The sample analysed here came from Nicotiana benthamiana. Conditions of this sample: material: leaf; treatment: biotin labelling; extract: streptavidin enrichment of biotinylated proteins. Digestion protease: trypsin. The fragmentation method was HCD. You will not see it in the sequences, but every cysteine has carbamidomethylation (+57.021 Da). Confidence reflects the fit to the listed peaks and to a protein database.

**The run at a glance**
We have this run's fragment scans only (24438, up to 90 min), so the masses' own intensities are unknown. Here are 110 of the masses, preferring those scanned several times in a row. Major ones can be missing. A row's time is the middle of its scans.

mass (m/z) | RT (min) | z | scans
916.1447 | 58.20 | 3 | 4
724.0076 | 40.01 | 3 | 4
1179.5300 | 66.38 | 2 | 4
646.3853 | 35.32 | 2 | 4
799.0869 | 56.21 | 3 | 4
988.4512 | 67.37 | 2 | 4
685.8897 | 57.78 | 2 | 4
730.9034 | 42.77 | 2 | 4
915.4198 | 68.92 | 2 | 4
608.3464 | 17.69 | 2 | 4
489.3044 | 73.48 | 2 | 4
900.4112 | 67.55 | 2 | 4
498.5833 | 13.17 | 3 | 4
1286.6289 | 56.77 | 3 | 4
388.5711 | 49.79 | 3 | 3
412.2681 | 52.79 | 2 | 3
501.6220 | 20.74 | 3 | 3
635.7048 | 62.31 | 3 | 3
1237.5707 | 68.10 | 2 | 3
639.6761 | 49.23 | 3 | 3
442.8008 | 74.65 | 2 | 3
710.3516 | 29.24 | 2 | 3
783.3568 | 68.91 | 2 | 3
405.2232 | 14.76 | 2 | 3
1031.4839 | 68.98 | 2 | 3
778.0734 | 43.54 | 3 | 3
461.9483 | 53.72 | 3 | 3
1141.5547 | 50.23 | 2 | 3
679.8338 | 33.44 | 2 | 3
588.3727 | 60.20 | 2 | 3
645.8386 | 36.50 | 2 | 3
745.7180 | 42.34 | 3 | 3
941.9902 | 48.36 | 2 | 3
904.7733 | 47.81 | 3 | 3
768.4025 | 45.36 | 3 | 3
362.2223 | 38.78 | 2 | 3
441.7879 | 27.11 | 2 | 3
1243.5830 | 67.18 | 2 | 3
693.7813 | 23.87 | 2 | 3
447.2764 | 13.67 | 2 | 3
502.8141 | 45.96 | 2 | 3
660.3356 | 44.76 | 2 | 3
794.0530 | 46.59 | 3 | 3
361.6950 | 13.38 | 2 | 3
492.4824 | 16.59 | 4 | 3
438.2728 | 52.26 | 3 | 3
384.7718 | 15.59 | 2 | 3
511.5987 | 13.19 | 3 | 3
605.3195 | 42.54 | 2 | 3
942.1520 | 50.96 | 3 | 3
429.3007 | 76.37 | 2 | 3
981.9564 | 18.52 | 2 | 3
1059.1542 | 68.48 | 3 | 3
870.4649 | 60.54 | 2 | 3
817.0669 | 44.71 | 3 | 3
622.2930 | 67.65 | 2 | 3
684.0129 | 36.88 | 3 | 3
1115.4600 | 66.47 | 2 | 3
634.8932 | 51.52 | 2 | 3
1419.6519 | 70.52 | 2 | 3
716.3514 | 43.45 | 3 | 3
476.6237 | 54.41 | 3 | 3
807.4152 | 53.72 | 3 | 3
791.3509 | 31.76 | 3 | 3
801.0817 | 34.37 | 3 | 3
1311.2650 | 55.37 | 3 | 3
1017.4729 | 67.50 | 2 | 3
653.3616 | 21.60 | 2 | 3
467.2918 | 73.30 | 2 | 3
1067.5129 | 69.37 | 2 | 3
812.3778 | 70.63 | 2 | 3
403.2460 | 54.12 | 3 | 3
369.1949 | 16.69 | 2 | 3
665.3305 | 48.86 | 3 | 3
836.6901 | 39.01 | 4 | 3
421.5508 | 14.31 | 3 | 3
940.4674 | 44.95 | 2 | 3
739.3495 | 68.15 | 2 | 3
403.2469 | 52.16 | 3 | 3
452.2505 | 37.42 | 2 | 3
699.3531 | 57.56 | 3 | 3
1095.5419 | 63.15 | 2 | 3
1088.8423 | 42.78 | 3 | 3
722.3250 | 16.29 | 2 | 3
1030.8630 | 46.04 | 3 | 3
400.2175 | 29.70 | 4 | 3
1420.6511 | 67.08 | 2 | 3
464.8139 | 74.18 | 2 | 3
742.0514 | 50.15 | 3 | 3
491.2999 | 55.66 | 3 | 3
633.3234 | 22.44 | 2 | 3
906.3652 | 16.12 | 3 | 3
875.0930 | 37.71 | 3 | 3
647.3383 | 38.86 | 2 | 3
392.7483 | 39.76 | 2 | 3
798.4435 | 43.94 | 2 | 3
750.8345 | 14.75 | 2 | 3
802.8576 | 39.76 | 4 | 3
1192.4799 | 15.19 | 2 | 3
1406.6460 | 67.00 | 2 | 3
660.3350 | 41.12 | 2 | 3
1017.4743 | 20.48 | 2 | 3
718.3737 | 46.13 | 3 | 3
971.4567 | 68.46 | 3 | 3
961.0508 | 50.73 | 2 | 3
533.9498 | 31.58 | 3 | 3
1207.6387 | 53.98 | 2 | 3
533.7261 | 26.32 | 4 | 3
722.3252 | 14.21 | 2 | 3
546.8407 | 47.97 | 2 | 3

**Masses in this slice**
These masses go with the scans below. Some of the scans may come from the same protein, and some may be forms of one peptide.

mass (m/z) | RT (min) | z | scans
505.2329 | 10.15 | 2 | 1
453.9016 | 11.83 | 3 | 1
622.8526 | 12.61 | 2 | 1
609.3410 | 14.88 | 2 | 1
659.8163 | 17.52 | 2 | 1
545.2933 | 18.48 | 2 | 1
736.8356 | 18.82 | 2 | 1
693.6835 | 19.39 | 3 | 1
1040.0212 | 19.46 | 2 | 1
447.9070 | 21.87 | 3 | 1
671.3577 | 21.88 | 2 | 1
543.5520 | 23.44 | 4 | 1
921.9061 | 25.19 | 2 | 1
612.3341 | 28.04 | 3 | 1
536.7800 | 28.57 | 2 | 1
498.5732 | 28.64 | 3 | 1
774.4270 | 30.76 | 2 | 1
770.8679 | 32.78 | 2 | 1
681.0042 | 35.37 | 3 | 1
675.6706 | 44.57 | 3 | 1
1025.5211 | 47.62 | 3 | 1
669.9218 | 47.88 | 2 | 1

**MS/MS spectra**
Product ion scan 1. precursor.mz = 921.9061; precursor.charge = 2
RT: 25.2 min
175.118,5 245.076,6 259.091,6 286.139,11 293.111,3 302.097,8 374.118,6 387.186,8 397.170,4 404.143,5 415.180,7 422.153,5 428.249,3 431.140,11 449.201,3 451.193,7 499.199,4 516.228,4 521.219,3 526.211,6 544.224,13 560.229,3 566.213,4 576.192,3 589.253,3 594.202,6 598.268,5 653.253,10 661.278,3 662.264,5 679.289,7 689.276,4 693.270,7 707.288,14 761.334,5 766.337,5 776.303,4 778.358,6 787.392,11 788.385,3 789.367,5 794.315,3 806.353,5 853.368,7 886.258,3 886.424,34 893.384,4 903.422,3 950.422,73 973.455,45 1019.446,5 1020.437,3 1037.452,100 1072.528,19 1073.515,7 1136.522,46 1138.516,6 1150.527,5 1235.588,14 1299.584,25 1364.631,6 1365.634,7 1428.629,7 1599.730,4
Suggested sequence: LGDEEYVSPSLSDM(ox)ER [99%]
Fragment annotation: y(1) = 175.12, int DE = 245.08, int EE = 259.09, b(3) = 286.14, int EY = 293.11, int GDE = 302.10, int DEE = 374.12, a(4) = 387.19, b(4)-H2O = 397.17, int EEY-H2O = 404.14, b(4) = 415.18, int EEY = 422.15, int GDEE = 431.14, y(3) = 451.19, a(5) = 516.23, int EEYV = 521.22, b(5)-H2O = 526.21, b(5) = 544.22, y(5)-CH4SO = 589.25, y(5) = 653.25, a(6) = 679.29, b(6)-H2O = 689.28, b(6) = 707.29, y(6) = 766.34, a(7) = 778.36, y(7)-CH4SO = 789.37, b(7) = 806.35, y(7) = 853.37, y(8)-CH4SO = 886.42, b(8) = 893.38, y(8) = 950.42, y(9)-CH4SO = 973.46, y(9)-H2O = 1019.45, y(9) = 1037.45, y(10)-CH4SO = 1072.53, y(10) = 1136.52, y(11)-CH4SO = 1235.59, y(11) = 1299.58, y(12)-CH4SO = 1364.63, y(12)-CH4SO M+1 = 1365.63, y(12) = 1428.63

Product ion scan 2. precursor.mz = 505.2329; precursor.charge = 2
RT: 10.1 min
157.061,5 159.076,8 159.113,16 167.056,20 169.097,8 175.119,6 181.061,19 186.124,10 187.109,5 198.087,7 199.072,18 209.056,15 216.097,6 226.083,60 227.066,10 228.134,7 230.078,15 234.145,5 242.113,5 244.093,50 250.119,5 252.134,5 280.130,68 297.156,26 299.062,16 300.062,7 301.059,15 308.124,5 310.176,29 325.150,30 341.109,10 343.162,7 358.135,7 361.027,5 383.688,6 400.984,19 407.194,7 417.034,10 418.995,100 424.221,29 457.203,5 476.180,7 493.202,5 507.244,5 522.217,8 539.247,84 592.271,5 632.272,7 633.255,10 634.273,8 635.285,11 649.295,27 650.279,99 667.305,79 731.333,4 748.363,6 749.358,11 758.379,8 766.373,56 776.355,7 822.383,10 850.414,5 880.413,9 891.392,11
Suggested sequence: ENVQDNYK [99%]
Fragment annotation: a(2) = 216.10, b(2)-H2O = 226.08, b(2)-NH3 = 227.07, int VQ = 228.13, int DN = 230.08, b(2) = 244.09, y(2) = 310.18, b(3)-H2O = 325.15, b(3) = 343.16, int QDN = 358.14, y(6)++ = 383.69, y(3)-NH3 = 407.19, y(3) = 424.22, int NVQD = 457.20, y(4)-NH3 = 522.22, y(4) = 539.25, y(5)-H2O = 649.30, y(5)-NH3 = 650.28, y(5) = 667.31, y(6)-H2O = 748.36, y(6) = 766.37, y(7) = 880.41

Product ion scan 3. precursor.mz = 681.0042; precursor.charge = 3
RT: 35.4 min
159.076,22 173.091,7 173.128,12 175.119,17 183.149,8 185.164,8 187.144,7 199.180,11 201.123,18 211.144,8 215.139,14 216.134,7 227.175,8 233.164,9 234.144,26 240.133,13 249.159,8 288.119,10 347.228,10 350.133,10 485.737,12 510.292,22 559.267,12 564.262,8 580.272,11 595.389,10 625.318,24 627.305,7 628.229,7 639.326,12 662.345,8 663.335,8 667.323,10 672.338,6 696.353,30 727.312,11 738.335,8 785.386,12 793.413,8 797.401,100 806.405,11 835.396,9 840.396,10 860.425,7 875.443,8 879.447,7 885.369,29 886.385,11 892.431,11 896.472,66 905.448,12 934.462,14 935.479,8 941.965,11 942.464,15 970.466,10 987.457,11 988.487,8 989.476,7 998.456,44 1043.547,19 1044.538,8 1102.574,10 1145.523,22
Suggested sequence: GTVDVHEM(ox)LFVTADYLSK [99%]
Fragment annotation: b(2) = 159.08, int TA = 173.09, int TV-CO = 173.13, int TV = 201.12, y(2)-H2O = 216.13, y(2) = 234.14, b(3)-H2O = 240.13, int TAD = 288.12, y(3) = 347.23, int ADY = 350.13, y(4) = 510.29, b(10)-H2O++ = 564.26, y(5) = 625.32, y(6) = 696.35, b(7) = 738.34, y(13)++ = 785.39, y(7) = 797.40, y(15)-CH4SO++ = 860.43, y(8)-NH3 = 879.45, b(8) = 885.37, y(15)++ = 892.43, y(8) = 896.47, b(9)-CH4SO = 934.46, y(16)++ = 941.97, y(16)++ M+1 = 942.46, a(9) = 970.47, b(9) = 998.46, y(9) = 1043.55, b(10) = 1145.52

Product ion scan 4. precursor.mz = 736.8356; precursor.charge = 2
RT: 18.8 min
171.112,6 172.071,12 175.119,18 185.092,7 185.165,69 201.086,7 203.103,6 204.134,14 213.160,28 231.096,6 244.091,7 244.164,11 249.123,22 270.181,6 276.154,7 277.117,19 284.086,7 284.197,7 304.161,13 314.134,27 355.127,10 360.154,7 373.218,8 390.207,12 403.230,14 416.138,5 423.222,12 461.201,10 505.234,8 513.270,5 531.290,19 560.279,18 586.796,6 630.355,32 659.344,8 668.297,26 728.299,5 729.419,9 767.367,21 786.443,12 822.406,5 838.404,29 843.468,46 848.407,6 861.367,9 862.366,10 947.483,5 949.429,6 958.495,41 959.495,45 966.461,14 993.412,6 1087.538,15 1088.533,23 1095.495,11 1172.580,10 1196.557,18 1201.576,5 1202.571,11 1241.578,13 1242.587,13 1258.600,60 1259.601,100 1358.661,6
Suggested sequence: FETEQAVYDSQR [99%]
Fragment annotation: y(1) = 175.12, a(2) = 249.12, b(2) = 277.12, b(3)-H2O = 360.15, y(3) = 390.21, y(4) = 505.23, y(5) = 668.30, y(6) = 767.37, y(7) = 838.40, y(8)-NH3 = 949.43, y(8) = 966.46, y(9) = 1095.50, y(10) = 1196.56

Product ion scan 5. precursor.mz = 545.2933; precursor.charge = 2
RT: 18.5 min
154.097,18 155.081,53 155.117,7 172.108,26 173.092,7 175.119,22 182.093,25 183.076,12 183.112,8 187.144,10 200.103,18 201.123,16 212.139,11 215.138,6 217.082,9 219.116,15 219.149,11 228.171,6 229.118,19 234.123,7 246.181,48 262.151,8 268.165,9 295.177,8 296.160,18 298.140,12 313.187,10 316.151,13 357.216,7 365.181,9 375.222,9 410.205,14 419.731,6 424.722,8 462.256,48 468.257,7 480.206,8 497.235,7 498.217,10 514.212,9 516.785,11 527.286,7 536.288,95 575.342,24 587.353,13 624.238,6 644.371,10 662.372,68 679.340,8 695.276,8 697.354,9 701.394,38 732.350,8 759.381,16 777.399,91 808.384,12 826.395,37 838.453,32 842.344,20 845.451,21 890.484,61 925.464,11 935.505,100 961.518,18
Suggested sequence: QALDSISEVK [99%]
Fragment annotation: a(2) = 172.11, b(2)-H2O = 182.09, b(2)-NH3 = 183.08, int SI-H2O = 183.11, b(2) = 200.10, int SI = 201.12, int SE = 217.08, y(2)-H2O = 228.17, int LD = 229.12, y(2) = 246.18, b(3)-H2O = 295.18, b(3)-NH3 = 296.16, int LDS-H2O = 298.14, b(3) = 313.19, int LDS = 316.15, y(3)-H2O = 357.22, y(3) = 375.22, b(4)-H2O = 410.21, y(4) = 462.26, b(5)-H2O = 497.24, b(5)-NH3 = 498.22, p-H2O++ = 536.29, y(5) = 575.34, y(6) = 662.37, b(7)-H2O = 697.35, y(7)-H2O = 759.38, y(7) = 777.40, b(8)-H2O = 826.40, y(8) = 890.48, b(9)-H2O = 925.46, y(9) = 961.52

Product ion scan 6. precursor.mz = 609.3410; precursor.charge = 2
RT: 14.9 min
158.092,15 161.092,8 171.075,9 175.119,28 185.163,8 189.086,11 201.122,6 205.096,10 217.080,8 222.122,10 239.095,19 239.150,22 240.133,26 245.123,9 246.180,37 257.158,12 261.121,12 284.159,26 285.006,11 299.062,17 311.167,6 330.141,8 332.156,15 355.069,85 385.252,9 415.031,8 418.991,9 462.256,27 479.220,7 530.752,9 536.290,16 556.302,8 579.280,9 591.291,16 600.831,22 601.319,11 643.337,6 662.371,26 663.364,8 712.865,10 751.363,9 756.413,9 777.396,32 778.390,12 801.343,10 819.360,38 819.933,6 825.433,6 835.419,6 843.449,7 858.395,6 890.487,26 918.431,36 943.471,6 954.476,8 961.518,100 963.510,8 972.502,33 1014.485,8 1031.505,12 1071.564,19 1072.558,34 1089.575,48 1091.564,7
Compared with scan 5, the neutral mass is about 128.10 Da heavier. The peaks in common include scan 5's y(2), y(4), y(6), y(7), y(8) and y(9).
Suggested sequence: KQALDSISEVK [99%]
Fragment annotation: int SE-CO = 189.09, int SI = 201.12, int SE = 217.08, b(2)-H2O = 239.15, b(2)-NH3 = 240.13, y(2) = 246.18, b(2) = 257.16, b(3)-NH3 = 311.17, y(4) = 462.26, b(10)++ = 536.29, b(5) = 556.30, p-NH3++ = 600.83, b(6) = 643.34, y(6) = 662.37, b(7) = 756.41, y(7) = 777.40, b(8)-H2O = 825.43, b(8) = 843.45, y(8) = 890.49, b(9)-H2O = 954.48, y(9) = 961.52, b(9) = 972.50, b(10) = 1071.56, y(10)-NH3 = 1072.56, y(10) = 1089.58

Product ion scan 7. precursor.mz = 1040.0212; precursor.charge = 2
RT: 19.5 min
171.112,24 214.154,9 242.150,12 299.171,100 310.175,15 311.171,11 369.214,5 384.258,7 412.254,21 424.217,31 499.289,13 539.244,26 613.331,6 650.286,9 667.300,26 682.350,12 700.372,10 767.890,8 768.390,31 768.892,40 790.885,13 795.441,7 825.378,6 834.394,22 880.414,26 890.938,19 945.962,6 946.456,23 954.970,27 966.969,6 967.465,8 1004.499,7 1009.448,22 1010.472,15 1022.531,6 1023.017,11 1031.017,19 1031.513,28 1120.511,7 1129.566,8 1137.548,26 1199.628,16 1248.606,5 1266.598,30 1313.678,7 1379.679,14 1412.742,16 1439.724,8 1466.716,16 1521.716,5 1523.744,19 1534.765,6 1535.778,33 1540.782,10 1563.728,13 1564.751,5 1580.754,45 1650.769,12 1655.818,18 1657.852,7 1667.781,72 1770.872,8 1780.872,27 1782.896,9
Against scan 2, the neutral mass is about 1069.58 Da heavier. The peaks in common include scan 2's y(2), y(3), y(4), y(5) and y(7). Shifted by that mass: that scan's b(2) to 1313.68 (b(13) here), b(3) to 1412.74 (b(14) here).
Suggested sequence: AVQLSGGSIEKENVQDNYK [99%]
Fragment annotation: b(2) = 171.11, int QL-CO = 214.15, int QL = 242.15, b(3) = 299.17, y(2) = 310.18, a(4) = 384.26, b(4) = 412.25, y(3) = 424.22, b(5) = 499.29, y(4) = 539.24, b(7) = 613.33, y(5)-NH3 = 650.29, y(5) = 667.30, b(8)-H2O = 682.35, b(8) = 700.37, y(14)++ = 790.89, b(9)-H2O = 795.44, y(15)-H2O++ = 825.38, y(15)++ = 834.39, y(7) = 880.41, y(16)++ = 890.94, y(17)-H2O++ = 945.96, y(17)-NH3++ = 946.46, y(17)++ = 954.97, b(18)++ = 966.97, b(18)++ M+1 = 967.47, y(18)++ = 1004.50, y(8) = 1009.45, p-H2O++ = 1031.02, p-NH3++ = 1031.51, y(9)-NH3 = 1120.51, y(9) = 1137.55, b(12) = 1199.63, y(10) = 1266.60, b(13) = 1313.68, y(11) = 1379.68, b(14) = 1412.74, y(12) = 1466.72, y(13) = 1523.74, b(15) = 1540.78, y(14)-NH3 = 1563.73, y(14) = 1580.75, y(15)-NH3 = 1650.77, b(16) = 1655.82, y(15) = 1667.78, y(16) = 1780.87

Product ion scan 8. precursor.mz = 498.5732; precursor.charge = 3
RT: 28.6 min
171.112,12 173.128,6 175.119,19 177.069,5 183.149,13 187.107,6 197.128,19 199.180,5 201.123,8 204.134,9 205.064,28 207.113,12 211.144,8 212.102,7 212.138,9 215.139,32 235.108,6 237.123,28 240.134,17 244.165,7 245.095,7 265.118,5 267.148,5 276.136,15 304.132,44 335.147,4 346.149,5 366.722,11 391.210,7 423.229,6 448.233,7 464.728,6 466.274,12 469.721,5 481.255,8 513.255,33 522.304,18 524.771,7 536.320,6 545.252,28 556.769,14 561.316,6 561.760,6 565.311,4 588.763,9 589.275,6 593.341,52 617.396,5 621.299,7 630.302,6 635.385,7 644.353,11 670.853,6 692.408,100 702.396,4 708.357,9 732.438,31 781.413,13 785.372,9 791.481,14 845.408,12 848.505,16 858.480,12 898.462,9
Suggested sequence: GIFSPM(ox)HM(ox)ILCR [90%]
Fragment annotation: b(2) = 171.11, y(1) = 175.12, y(2) = 335.15, y(3) = 448.23, y(8)-CH4SO++ = 513.26, y(8)++ = 545.25, y(9)-CH4SO++ = 556.77, y(4) = 561.32, y(9)++ = 588.76, y(5)-CH4SO = 644.35, y(5) = 708.36, y(6)-CH4SO = 781.41, y(6) = 845.41

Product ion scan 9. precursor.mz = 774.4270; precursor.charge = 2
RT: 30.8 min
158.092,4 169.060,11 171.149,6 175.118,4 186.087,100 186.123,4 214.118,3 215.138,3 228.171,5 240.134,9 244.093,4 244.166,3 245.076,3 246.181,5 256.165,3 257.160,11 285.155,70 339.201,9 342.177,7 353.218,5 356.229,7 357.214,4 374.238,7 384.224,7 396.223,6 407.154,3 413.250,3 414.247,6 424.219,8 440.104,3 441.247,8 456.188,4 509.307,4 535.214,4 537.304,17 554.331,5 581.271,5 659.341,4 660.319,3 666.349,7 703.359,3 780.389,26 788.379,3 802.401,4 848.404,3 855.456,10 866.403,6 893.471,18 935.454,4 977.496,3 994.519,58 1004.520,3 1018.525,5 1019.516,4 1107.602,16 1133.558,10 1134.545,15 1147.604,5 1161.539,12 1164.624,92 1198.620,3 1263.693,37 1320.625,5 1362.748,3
Suggested sequence: ANVVGITINEYQVK [99%]
Fragment annotation: a(2) = 158.09, b(2)-NH3 = 169.06, b(2) = 186.09, int NV-CO = 186.12, int NV = 214.12, int IT = 215.14, y(2)-H2O = 228.17, int NE = 244.09, y(2) = 246.18, int VVG = 256.17, a(3) = 257.16, b(3) = 285.16, y(3)-H2O = 356.23, y(3)-NH3 = 357.21, y(3) = 374.24, b(4) = 384.22, int NEY = 407.15, a(5) = 413.25, b(5)-NH3 = 424.22, b(5) = 441.25, int NEYQ = 535.21, y(4) = 537.30, b(6) = 554.33, y(5) = 666.35, y(6) = 780.39, y(7) = 893.47, y(8)-NH3 = 977.50, y(8) = 994.52, y(9) = 1107.60, y(10)-NH3 = 1147.60, y(10) = 1164.62, y(11) = 1263.69
Likely interfering peptide: AAEDPEFETFYTK, charge 2, m/z 774.35; its peaks: y(5) = 659.34, y(6) = 788.38, y(7) = 935.45, y(9) = 1161.54

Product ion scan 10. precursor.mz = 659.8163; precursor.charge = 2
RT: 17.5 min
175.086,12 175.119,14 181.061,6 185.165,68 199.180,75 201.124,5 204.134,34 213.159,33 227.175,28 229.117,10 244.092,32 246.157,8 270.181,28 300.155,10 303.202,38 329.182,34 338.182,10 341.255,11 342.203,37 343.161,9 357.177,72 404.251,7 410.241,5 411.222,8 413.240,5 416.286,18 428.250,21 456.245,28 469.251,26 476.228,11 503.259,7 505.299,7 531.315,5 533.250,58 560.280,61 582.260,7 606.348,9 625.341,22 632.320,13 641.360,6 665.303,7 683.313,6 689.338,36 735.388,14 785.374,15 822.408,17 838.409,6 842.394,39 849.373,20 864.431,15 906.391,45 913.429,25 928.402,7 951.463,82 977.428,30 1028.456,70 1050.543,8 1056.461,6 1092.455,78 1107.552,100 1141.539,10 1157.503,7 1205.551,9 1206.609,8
Suggested sequence: ILDAGCGVGGPM(ox)R [99%]
Fragment annotation: y(1) = 175.12, a(2) = 199.18, b(2) = 227.18, int DAG = 244.09, int LDA = 300.16, b(3) = 342.20, int LDAG = 357.18, b(4) = 413.24, y(5)-CH4SO = 469.25, y(4) = 476.23, y(5) = 533.25, y(7)-CH4SO = 625.34, y(6) = 632.32, y(7) = 689.34, y(8)-CH4SO = 785.37, y(9)-CH4SO = 842.39, y(8) = 849.37, y(9) = 906.39, y(10)-CH4SO = 913.43, y(10) = 977.43, y(11)-CH4SO = 1028.46, y(11) = 1092.46, y(12)-CH4SO = 1141.54, y(12) = 1205.55

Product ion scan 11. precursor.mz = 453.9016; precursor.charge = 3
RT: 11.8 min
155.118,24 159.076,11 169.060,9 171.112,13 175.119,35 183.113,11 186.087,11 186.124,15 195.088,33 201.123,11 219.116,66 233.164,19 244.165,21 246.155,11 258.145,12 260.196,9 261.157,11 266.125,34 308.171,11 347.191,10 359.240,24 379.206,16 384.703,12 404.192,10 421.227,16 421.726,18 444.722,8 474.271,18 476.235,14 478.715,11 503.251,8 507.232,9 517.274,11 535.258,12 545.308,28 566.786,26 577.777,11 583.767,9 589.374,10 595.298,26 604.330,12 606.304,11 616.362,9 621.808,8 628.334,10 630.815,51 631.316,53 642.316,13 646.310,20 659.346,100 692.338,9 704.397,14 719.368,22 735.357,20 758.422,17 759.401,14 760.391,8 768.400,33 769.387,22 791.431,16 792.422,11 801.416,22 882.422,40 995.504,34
Suggested sequence: VAGHLYDKEAEK [99%]
Fragment annotation: b(2) = 171.11, y(2)-H2O = 258.15, int AGH = 266.13, int GHL = 308.17, y(3) = 347.19, int AGHL = 379.21, y(4) = 476.24, y(9)++ = 566.79, y(10)++ = 595.30, y(5) = 604.33, y(11)-H2O++ = 621.81, y(11)++ = 630.82, y(11)++ M+1 = 631.32, y(7) = 882.42, y(8) = 995.50

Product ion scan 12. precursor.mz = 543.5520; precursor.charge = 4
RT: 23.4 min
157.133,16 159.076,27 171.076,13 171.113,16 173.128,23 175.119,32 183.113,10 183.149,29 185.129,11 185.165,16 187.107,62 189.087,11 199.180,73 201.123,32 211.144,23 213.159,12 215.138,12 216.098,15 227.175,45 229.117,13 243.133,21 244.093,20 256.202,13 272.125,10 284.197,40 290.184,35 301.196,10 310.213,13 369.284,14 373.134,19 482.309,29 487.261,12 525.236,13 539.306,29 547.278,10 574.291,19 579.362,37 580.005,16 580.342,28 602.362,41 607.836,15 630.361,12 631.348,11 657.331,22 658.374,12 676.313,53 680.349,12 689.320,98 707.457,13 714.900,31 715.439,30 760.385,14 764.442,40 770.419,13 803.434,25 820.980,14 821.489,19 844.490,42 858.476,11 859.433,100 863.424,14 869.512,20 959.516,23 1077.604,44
Suggested sequence: SATSSPLVITHPSADKPPLPR [99%]
Fragment annotation: b(2) = 159.08, y(1) = 175.12, int SSP = 272.13, y(5)++ = 290.18, int PLV = 310.21, y(4) = 482.31, y(10)++ = 539.31, y(5) = 579.36, y(16)+++ = 580.01, y(16)+++ M+1 = 580.34, y(11)++ = 607.84, y(6) = 707.46, y(13)++ = 714.90, y(14)++ = 764.44, y(15)++ = 820.98, y(16)++ = 869.51, y(10) = 1077.60

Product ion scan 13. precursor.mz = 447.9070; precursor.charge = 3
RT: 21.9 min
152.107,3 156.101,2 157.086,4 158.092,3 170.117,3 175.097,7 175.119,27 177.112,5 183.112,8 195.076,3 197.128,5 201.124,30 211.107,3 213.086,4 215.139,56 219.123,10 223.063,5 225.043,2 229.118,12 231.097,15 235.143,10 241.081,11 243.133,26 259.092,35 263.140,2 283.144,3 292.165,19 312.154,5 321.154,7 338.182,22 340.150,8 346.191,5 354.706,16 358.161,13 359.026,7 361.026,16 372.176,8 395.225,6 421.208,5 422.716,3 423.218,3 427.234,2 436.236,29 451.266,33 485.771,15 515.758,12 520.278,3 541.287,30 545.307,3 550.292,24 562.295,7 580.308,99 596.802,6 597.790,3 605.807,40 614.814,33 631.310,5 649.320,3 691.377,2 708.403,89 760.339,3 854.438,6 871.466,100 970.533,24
Suggested sequence: LEEVYKEIYR [99%]
Fragment annotation: y(1)-NH3 = 158.09, y(1) = 175.12, int EV-CO = 201.12, int EV-H2O = 211.11, a(2) = 215.14, int EV = 229.12, int EE-CO = 231.10, int VY-CO = 235.14, int EE-H2O = 241.08, b(2) = 243.13, int EE = 259.09, int VY = 263.14, int YK = 292.17, y(2)-NH3 = 321.15, y(2) = 338.18, int EEV-H2O = 340.15, y(5)-NH3++ = 346.19, y(5)++ = 354.71, int EEV = 358.16, b(3) = 372.18, int YKE = 421.21, y(6)-H2O++ = 427.23, y(6)++ = 436.24, y(3) = 451.27, y(7)++ = 485.77, int EVYK = 520.28, y(8)-H2O++ = 541.29, y(8)++ = 550.29, y(4)-H2O = 562.30, y(4) = 580.31, y(9)-H2O++ = 605.81, y(9)++ = 614.81, y(5)-NH3 = 691.38, y(5) = 708.40, y(6)-NH3 = 854.44, y(6) = 871.47, y(7) = 970.53

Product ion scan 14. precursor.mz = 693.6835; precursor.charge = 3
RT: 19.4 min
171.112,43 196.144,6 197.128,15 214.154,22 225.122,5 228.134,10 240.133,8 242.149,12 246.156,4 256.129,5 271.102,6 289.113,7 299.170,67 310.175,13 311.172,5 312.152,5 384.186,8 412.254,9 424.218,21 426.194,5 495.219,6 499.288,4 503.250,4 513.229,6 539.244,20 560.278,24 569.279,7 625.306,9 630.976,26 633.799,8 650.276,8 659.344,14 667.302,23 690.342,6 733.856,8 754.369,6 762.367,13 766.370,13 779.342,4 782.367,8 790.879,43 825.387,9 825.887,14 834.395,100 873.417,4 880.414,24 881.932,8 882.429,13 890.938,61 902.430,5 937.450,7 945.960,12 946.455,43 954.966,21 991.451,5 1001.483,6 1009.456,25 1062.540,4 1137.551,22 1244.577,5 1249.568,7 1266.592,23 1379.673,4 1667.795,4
The same neutral mass as scan 7, in a different charge state and at about the same time. Shared peaks include that scan's y(9), y(10), y(11), y(14)++, y(15), y(15)++, y(16)++ and y(17)++.
Suggested sequence: AVQLSGGSIEKENVQDNYK [99%]
Fragment annotation: b(2) = 171.11, int QL-CO = 214.15, int VQ = 228.13, int QL = 242.15, int SGGS = 289.11, b(3) = 299.17, y(2) = 310.18, b(4) = 412.25, y(3) = 424.22, b(5) = 499.29, y(4) = 539.24, y(9)-H2O++ = 560.28, y(9)++ = 569.28, y(10)++ = 633.80, y(5)-NH3 = 650.28, y(5) = 667.30, y(11)++ = 690.34, y(12)++ = 733.86, y(13)++ = 762.37, y(6) = 766.37, y(14)-NH3++ = 782.37, y(14)++ = 790.88, y(15)-H2O++ = 825.39, y(15)-NH3++ = 825.89, y(15)++ = 834.40, y(7) = 880.41, y(16)-H2O++ = 881.93, y(16)-NH3++ = 882.43, y(16)++ = 890.94, y(17)-H2O++ = 945.96, y(17)-NH3++ = 946.46, y(17)++ = 954.97, y(8)-H2O = 991.45, y(8) = 1009.46, y(9) = 1137.55, y(10)-NH3 = 1249.57, y(10) = 1266.59, y(11) = 1379.67, y(15) = 1667.80

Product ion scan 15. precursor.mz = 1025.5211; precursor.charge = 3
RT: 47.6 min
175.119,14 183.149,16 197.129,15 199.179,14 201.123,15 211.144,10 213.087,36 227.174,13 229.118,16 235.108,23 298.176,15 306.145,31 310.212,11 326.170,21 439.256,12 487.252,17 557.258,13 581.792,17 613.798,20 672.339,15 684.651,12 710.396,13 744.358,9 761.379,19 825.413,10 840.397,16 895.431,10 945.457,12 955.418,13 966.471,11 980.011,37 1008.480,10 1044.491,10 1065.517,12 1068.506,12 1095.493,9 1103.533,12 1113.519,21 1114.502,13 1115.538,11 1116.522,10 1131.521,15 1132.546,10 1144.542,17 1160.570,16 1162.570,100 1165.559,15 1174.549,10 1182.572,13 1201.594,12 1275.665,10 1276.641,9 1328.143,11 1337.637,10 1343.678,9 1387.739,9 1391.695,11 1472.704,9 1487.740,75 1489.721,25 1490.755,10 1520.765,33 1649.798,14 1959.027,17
Suggested sequence: IISESNDADVSIVEIPDIPGGSDAFELAAK picked at isotope +2 [90%]
Fragment annotation: a(2) = 199.18, y(2)-NH3 = 201.12, b(2) = 227.17, int IPD = 326.17, int VEIP = 439.26, y(12)++ = 581.79, y(10) = 1008.48, b(10) = 1044.49, y(11) = 1065.52, b(11)-H2O = 1113.52, b(11)-NH3 = 1114.50, b(11) = 1131.52, y(12)-H2O = 1144.54, y(12) = 1162.57, y(13) = 1275.67, b(13) = 1343.68, b(14) = 1472.70, y(15) = 1487.74

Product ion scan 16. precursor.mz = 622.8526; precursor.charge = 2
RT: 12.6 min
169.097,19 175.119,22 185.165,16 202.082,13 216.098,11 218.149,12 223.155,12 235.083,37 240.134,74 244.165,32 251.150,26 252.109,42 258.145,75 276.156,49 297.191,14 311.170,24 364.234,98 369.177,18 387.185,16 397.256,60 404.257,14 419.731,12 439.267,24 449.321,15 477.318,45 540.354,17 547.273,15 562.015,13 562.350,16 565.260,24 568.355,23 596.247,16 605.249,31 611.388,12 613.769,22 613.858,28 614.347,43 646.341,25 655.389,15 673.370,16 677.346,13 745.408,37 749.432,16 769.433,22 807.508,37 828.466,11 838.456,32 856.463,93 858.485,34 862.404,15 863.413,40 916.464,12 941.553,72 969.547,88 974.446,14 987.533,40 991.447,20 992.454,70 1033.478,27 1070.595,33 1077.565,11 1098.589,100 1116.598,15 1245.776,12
Suggested sequence: RAVQLSGGSIEK [99%]
Fragment annotation: int SGG = 202.08, y(2)-H2O = 258.15, y(2) = 276.16, int GSIE = 387.19, b(9)-H2O++ = 419.73, b(5) = 568.36, b(6) = 655.39, y(7) = 677.35, b(8) = 769.43, a(9) = 828.47, b(9)-H2O = 838.46, b(9) = 856.46, a(10) = 941.55, b(10) = 969.55, a(11) = 1070.60, b(11) = 1098.59

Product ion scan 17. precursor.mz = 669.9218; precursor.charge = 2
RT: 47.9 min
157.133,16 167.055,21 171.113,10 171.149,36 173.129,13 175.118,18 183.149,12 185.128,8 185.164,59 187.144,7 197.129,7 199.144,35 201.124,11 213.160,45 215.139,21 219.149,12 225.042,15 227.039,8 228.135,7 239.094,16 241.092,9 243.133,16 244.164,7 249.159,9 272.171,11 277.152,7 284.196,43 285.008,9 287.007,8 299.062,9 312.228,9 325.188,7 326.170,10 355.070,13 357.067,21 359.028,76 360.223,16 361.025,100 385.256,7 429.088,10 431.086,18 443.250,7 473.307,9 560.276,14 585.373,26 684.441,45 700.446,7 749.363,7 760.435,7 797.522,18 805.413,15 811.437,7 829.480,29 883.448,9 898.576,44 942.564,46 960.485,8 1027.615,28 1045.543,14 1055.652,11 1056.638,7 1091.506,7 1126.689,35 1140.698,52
Suggested sequence: VVLETIVSLLPR [99%]
Fragment annotation: a(2) = 171.15, y(1) = 175.12, b(2) = 199.14, y(2) = 272.17, b(3) = 312.23, y(3) = 385.26, int VLET = 443.25, y(5) = 585.37, y(6) = 684.44, y(7) = 797.52, y(8) = 898.58, y(9) = 1027.62, y(10) = 1140.70

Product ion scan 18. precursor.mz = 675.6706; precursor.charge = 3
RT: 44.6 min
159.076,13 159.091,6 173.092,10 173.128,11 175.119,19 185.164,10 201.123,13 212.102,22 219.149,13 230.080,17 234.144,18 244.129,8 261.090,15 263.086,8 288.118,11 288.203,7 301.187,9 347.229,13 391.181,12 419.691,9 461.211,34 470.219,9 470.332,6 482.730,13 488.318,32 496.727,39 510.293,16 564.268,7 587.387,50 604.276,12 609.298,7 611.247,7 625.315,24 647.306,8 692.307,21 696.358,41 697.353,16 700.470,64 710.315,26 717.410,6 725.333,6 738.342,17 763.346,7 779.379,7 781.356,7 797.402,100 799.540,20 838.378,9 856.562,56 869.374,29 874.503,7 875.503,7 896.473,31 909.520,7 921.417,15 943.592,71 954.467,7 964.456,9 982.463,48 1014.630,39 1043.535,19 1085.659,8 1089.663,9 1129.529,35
Compared with scan 3, the neutral mass is about 16.00 Da lighter. Shared peaks include scan 3's y(2), y(3), y(4), y(5), y(6), y(7), y(8) and y(9). Shifted by that mass: scan 3's b(8) to 869.37, b(9) to 982.46, b(10) to 1129.53.
Suggested sequence: GTVDVHEMLFVTADYLSK [99%]
Fragment annotation: b(2) = 159.08, y(2) = 234.14, int TAD = 288.12, y(3) = 347.23, b(9)-H2O++ = 482.73, y(4) = 510.29, b(6) = 609.30, y(5) = 625.32, y(6) = 696.36, b(7) = 738.34, y(7) = 797.40, b(8) = 869.37, y(8) = 896.47, a(9) = 954.47, b(9)-H2O = 964.46, b(9) = 982.46, y(9) = 1043.54, b(10) = 1129.53

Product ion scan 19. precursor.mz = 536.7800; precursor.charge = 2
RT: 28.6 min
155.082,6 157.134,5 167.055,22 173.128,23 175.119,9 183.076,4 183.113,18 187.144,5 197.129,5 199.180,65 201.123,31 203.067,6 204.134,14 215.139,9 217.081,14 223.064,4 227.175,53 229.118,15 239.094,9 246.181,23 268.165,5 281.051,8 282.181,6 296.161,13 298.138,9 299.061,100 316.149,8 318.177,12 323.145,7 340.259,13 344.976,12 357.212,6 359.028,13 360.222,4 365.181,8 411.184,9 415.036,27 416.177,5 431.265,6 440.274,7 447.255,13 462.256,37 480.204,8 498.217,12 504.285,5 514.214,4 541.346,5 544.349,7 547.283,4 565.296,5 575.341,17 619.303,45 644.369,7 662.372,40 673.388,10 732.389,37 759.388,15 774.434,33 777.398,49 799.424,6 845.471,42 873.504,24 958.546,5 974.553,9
Against scan 5, this peptide measures about 17.03 Da lighter. Recurring here: scan 5's y(2), y(4), y(5), y(6) and y(7). Moved by the same mass: that scan's b(2) to 183.08, b(3) to 296.16.
Suggested sequence: (pyro)-QALDSISEVK [99%]
Fragment annotation: a(2) = 155.08, b(2) = 183.08, y(2) = 246.18, a(3) = 268.17, b(3) = 296.16, int LDS-H2O = 298.14, int LDS = 316.15, y(3)-H2O = 357.21, b(4) = 411.18, y(4) = 462.26, b(5)-H2O = 480.20, b(5) = 498.22, y(5) = 575.34, y(6) = 662.37, y(7)-H2O = 759.39, y(7) = 777.40

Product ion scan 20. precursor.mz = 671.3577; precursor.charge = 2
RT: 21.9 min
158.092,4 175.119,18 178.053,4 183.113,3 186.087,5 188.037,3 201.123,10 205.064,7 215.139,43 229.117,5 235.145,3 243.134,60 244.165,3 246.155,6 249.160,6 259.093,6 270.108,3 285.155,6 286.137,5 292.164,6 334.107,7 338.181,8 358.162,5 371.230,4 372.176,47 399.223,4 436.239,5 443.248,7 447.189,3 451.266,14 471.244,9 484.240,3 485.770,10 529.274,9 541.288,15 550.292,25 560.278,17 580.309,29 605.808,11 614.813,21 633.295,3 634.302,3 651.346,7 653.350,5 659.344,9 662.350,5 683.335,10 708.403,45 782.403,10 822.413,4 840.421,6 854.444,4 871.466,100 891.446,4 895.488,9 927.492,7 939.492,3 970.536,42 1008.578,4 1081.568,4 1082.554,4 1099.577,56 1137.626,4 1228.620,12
Same neutral mass as scan 13, at another charge and at about the same time. The peaks in common include that scan's y(4), y(5), y(6), y(6)++, y(7), y(7)++, y(8)++ and y(9)++.
Suggested sequence: LEEVYKEIYR [99%]
Fragment annotation: y(1)-NH3 = 158.09, y(1) = 175.12, int EV-CO = 201.12, a(2) = 215.14, int EV = 229.12, b(2) = 243.13, int EE = 259.09, int YK = 292.16, y(2) = 338.18, int EEV = 358.16, int KEI = 371.23, b(3) = 372.18, y(6)++ = 436.24, a(4) = 443.25, y(3) = 451.27, b(4) = 471.24, y(7)++ = 485.77, y(8)-H2O++ = 541.29, y(8)++ = 550.29, y(4) = 580.31, y(9)-H2O++ = 605.81, y(9)++ = 614.81, b(5) = 634.30, p-H2O++ = 662.35, y(5) = 708.40, y(6)-NH3 = 854.44, y(6) = 871.47, b(7) = 891.45, y(7) = 970.54, y(8)-H2O = 1081.57, y(8)-NH3 = 1082.55, y(8) = 1099.58, y(9) = 1228.62

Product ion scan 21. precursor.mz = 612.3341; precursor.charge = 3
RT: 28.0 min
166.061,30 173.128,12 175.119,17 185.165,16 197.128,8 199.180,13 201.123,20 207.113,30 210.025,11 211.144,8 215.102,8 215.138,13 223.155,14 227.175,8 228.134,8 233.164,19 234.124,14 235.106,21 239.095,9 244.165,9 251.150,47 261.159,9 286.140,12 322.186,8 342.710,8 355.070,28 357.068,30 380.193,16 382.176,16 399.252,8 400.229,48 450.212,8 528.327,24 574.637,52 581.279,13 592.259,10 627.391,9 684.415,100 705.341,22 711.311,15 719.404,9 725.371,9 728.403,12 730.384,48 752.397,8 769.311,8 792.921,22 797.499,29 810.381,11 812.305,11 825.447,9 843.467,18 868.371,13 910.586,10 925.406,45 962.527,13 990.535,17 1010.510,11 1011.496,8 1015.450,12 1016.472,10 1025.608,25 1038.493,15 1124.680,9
Suggested sequence: IHEEMAVDLIGVKPGAR [85%]; or IHEEMAVDLLGVKPGAR [15%]
Fragment annotation for the first candidate: y(1) = 175.12, int LI-CO = 199.18, int VD = 215.10, a(2) = 223.16, int LI = 227.18, b(2) = 251.15, int AVD = 286.14, y(7)++ = 342.71, b(3) = 380.19, y(8)++ = 399.25, y(4) = 400.23, y(5) = 528.33, y(16)+++ = 574.64, y(6) = 627.39, y(7) = 684.42, b(6) = 711.31, y(14)-H2O++ = 719.40, y(14)++ = 728.40, y(15)++ = 792.92, y(8) = 797.50, b(7) = 810.38, y(9) = 910.59, b(8) = 925.41, y(10) = 1025.61, b(9) = 1038.49, y(11) = 1124.68

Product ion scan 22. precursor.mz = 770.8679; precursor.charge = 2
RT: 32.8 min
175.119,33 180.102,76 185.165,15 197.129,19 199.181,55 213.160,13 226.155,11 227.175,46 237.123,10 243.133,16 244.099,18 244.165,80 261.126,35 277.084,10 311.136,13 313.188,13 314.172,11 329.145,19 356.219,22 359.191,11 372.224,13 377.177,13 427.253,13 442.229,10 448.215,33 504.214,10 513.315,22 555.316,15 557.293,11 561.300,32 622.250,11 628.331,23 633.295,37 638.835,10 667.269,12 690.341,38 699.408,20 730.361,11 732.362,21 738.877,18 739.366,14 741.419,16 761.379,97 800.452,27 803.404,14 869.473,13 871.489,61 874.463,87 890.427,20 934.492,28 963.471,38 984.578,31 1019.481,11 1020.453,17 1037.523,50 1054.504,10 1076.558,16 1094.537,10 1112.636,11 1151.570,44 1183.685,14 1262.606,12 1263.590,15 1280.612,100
Suggested sequence: LM(ox)ENYLAEIASDR [99%]
Fragment annotation: y(1) = 175.12, b(2)-CH4SO = 197.13, b(2) = 261.13, int LAE = 314.17, y(3) = 377.18, int LAEI = 427.25, y(4) = 448.22, b(4) = 504.21, y(5) = 561.30, b(5) = 667.27, y(6) = 690.34, y(7) = 761.38, y(8) = 874.46, y(9) = 1037.52, y(10) = 1151.57, y(11)-H2O = 1262.61, y(11)-NH3 = 1263.59, y(11) = 1280.61

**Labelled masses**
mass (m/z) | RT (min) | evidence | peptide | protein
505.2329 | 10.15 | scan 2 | ENVQDNYK | Methyltransferase (A0A1U7YSK0)
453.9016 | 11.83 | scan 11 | VAGHLYDKEAEK | Uncharacterized protein LOC104239662 (A0A1U7XKR8)
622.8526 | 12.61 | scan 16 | RAVQLSGGSIEK | Methyltransferase (A0A1U7YSK0)
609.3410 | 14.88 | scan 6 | KQALDSISEVK | Uncharacterized protein LOC104239662 (A0A1U7XKR8)
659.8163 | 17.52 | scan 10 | ILDAGCGVGGPM(ox)R | Methyltransferase (A0A1U7YSK0)
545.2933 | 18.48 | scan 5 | QALDSISEVK | Uncharacterized protein LOC104239662 (A0A1U7XKR8)
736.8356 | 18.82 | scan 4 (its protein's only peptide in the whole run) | FETEQAVYDSQR | Sorting nexin 2B-like isoform X1 (A0A1U7XIF1) (rests on one peptide)
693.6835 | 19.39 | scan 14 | AVQLSGGSIEKENVQDNYK | Methyltransferase (A0A1U7YSK0)
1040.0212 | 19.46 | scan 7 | AVQLSGGSIEKENVQDNYK | Methyltransferase (A0A1U7YSK0)
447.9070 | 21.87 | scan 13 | LEEVYKEIYR | Methyltransferase (A0A1U7YSK0)
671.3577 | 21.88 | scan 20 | LEEVYKEIYR | Methyltransferase (A0A1U7YSK0)
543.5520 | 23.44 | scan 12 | SATSSPLVITHPSADKPPLPR | BTB/POZ domain-containing protein At5g67385 (A0A1U7X7E5)
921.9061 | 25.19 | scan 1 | LGDEEYVSPSLSDM(ox)ER | BTB/POZ domain-containing protein At5g67385 (A0A1U7X7E5)
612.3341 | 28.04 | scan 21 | IHEEMAVDLIGVKPGAR | Methyltransferase (A0A1U7YSK0)
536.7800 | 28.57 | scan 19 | (pyro)-QALDSISEVK | Uncharacterized protein LOC104239662 (A0A1U7XKR8)
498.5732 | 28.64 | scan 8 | GIFSPM(ox)HM(ox)ILCR | Methyltransferase (A0A1U7YSK0)
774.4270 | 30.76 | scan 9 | ANVVGITINEYQVK | Methyltransferase (A0A1U7YSK0)
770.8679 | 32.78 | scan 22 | LM(ox)ENYLAEIASDR | BTB/POZ domain-containing protein At5g67385 (A0A1U7X7E5)
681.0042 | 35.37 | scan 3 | GTVDVHEM(ox)LFVTADYLSK | Methyltransferase (A0A1U7YSK0)
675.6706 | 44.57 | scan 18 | GTVDVHEMLFVTADYLSK | Methyltransferase (A0A1U7YSK0)
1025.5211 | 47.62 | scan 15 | IISESNDADVSIVEIPDIPGGSDAFELAAK picked at isotope +2 | BTB/POZ domain-containing protein At5g67385 (A0A1U7X7E5)
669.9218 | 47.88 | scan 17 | VVLETIVSLLPR | BTB/POZ domain-containing protein At5g67385 (A0A1U7X7E5)

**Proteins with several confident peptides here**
- Scans 1, 12, 15, 17 and 22: 5 peptides of BTB/POZ domain-containing protein At5g67385 (LOC104231149, A0A1U7X7E5, Nicotiana sylvestris). These scans cover residues 72-101, 284-295, 376-391, 395-407 and 560-580 of its 620 residues.
- Scans 2, 3, 7, 8, 9, 10, 13, 14, 16, 18, 20 and 21: 9 peptides of Methyltransferase (LOC104247475, A0A1U7YSK0, Nicotiana sylvestris). These scans cover residues 34-53, 111-140, 148-161, 208-217, 320-337 and 342-353 of its 357 residues.
- Scans 5, 6, 11 and 19: 3 peptides of Uncharacterized protein LOC104239662 (LOC104239662, A0A1U7XKR8, Nicotiana sylvestris). These scans cover residues 285-295 and 499-510 of its 598 residues.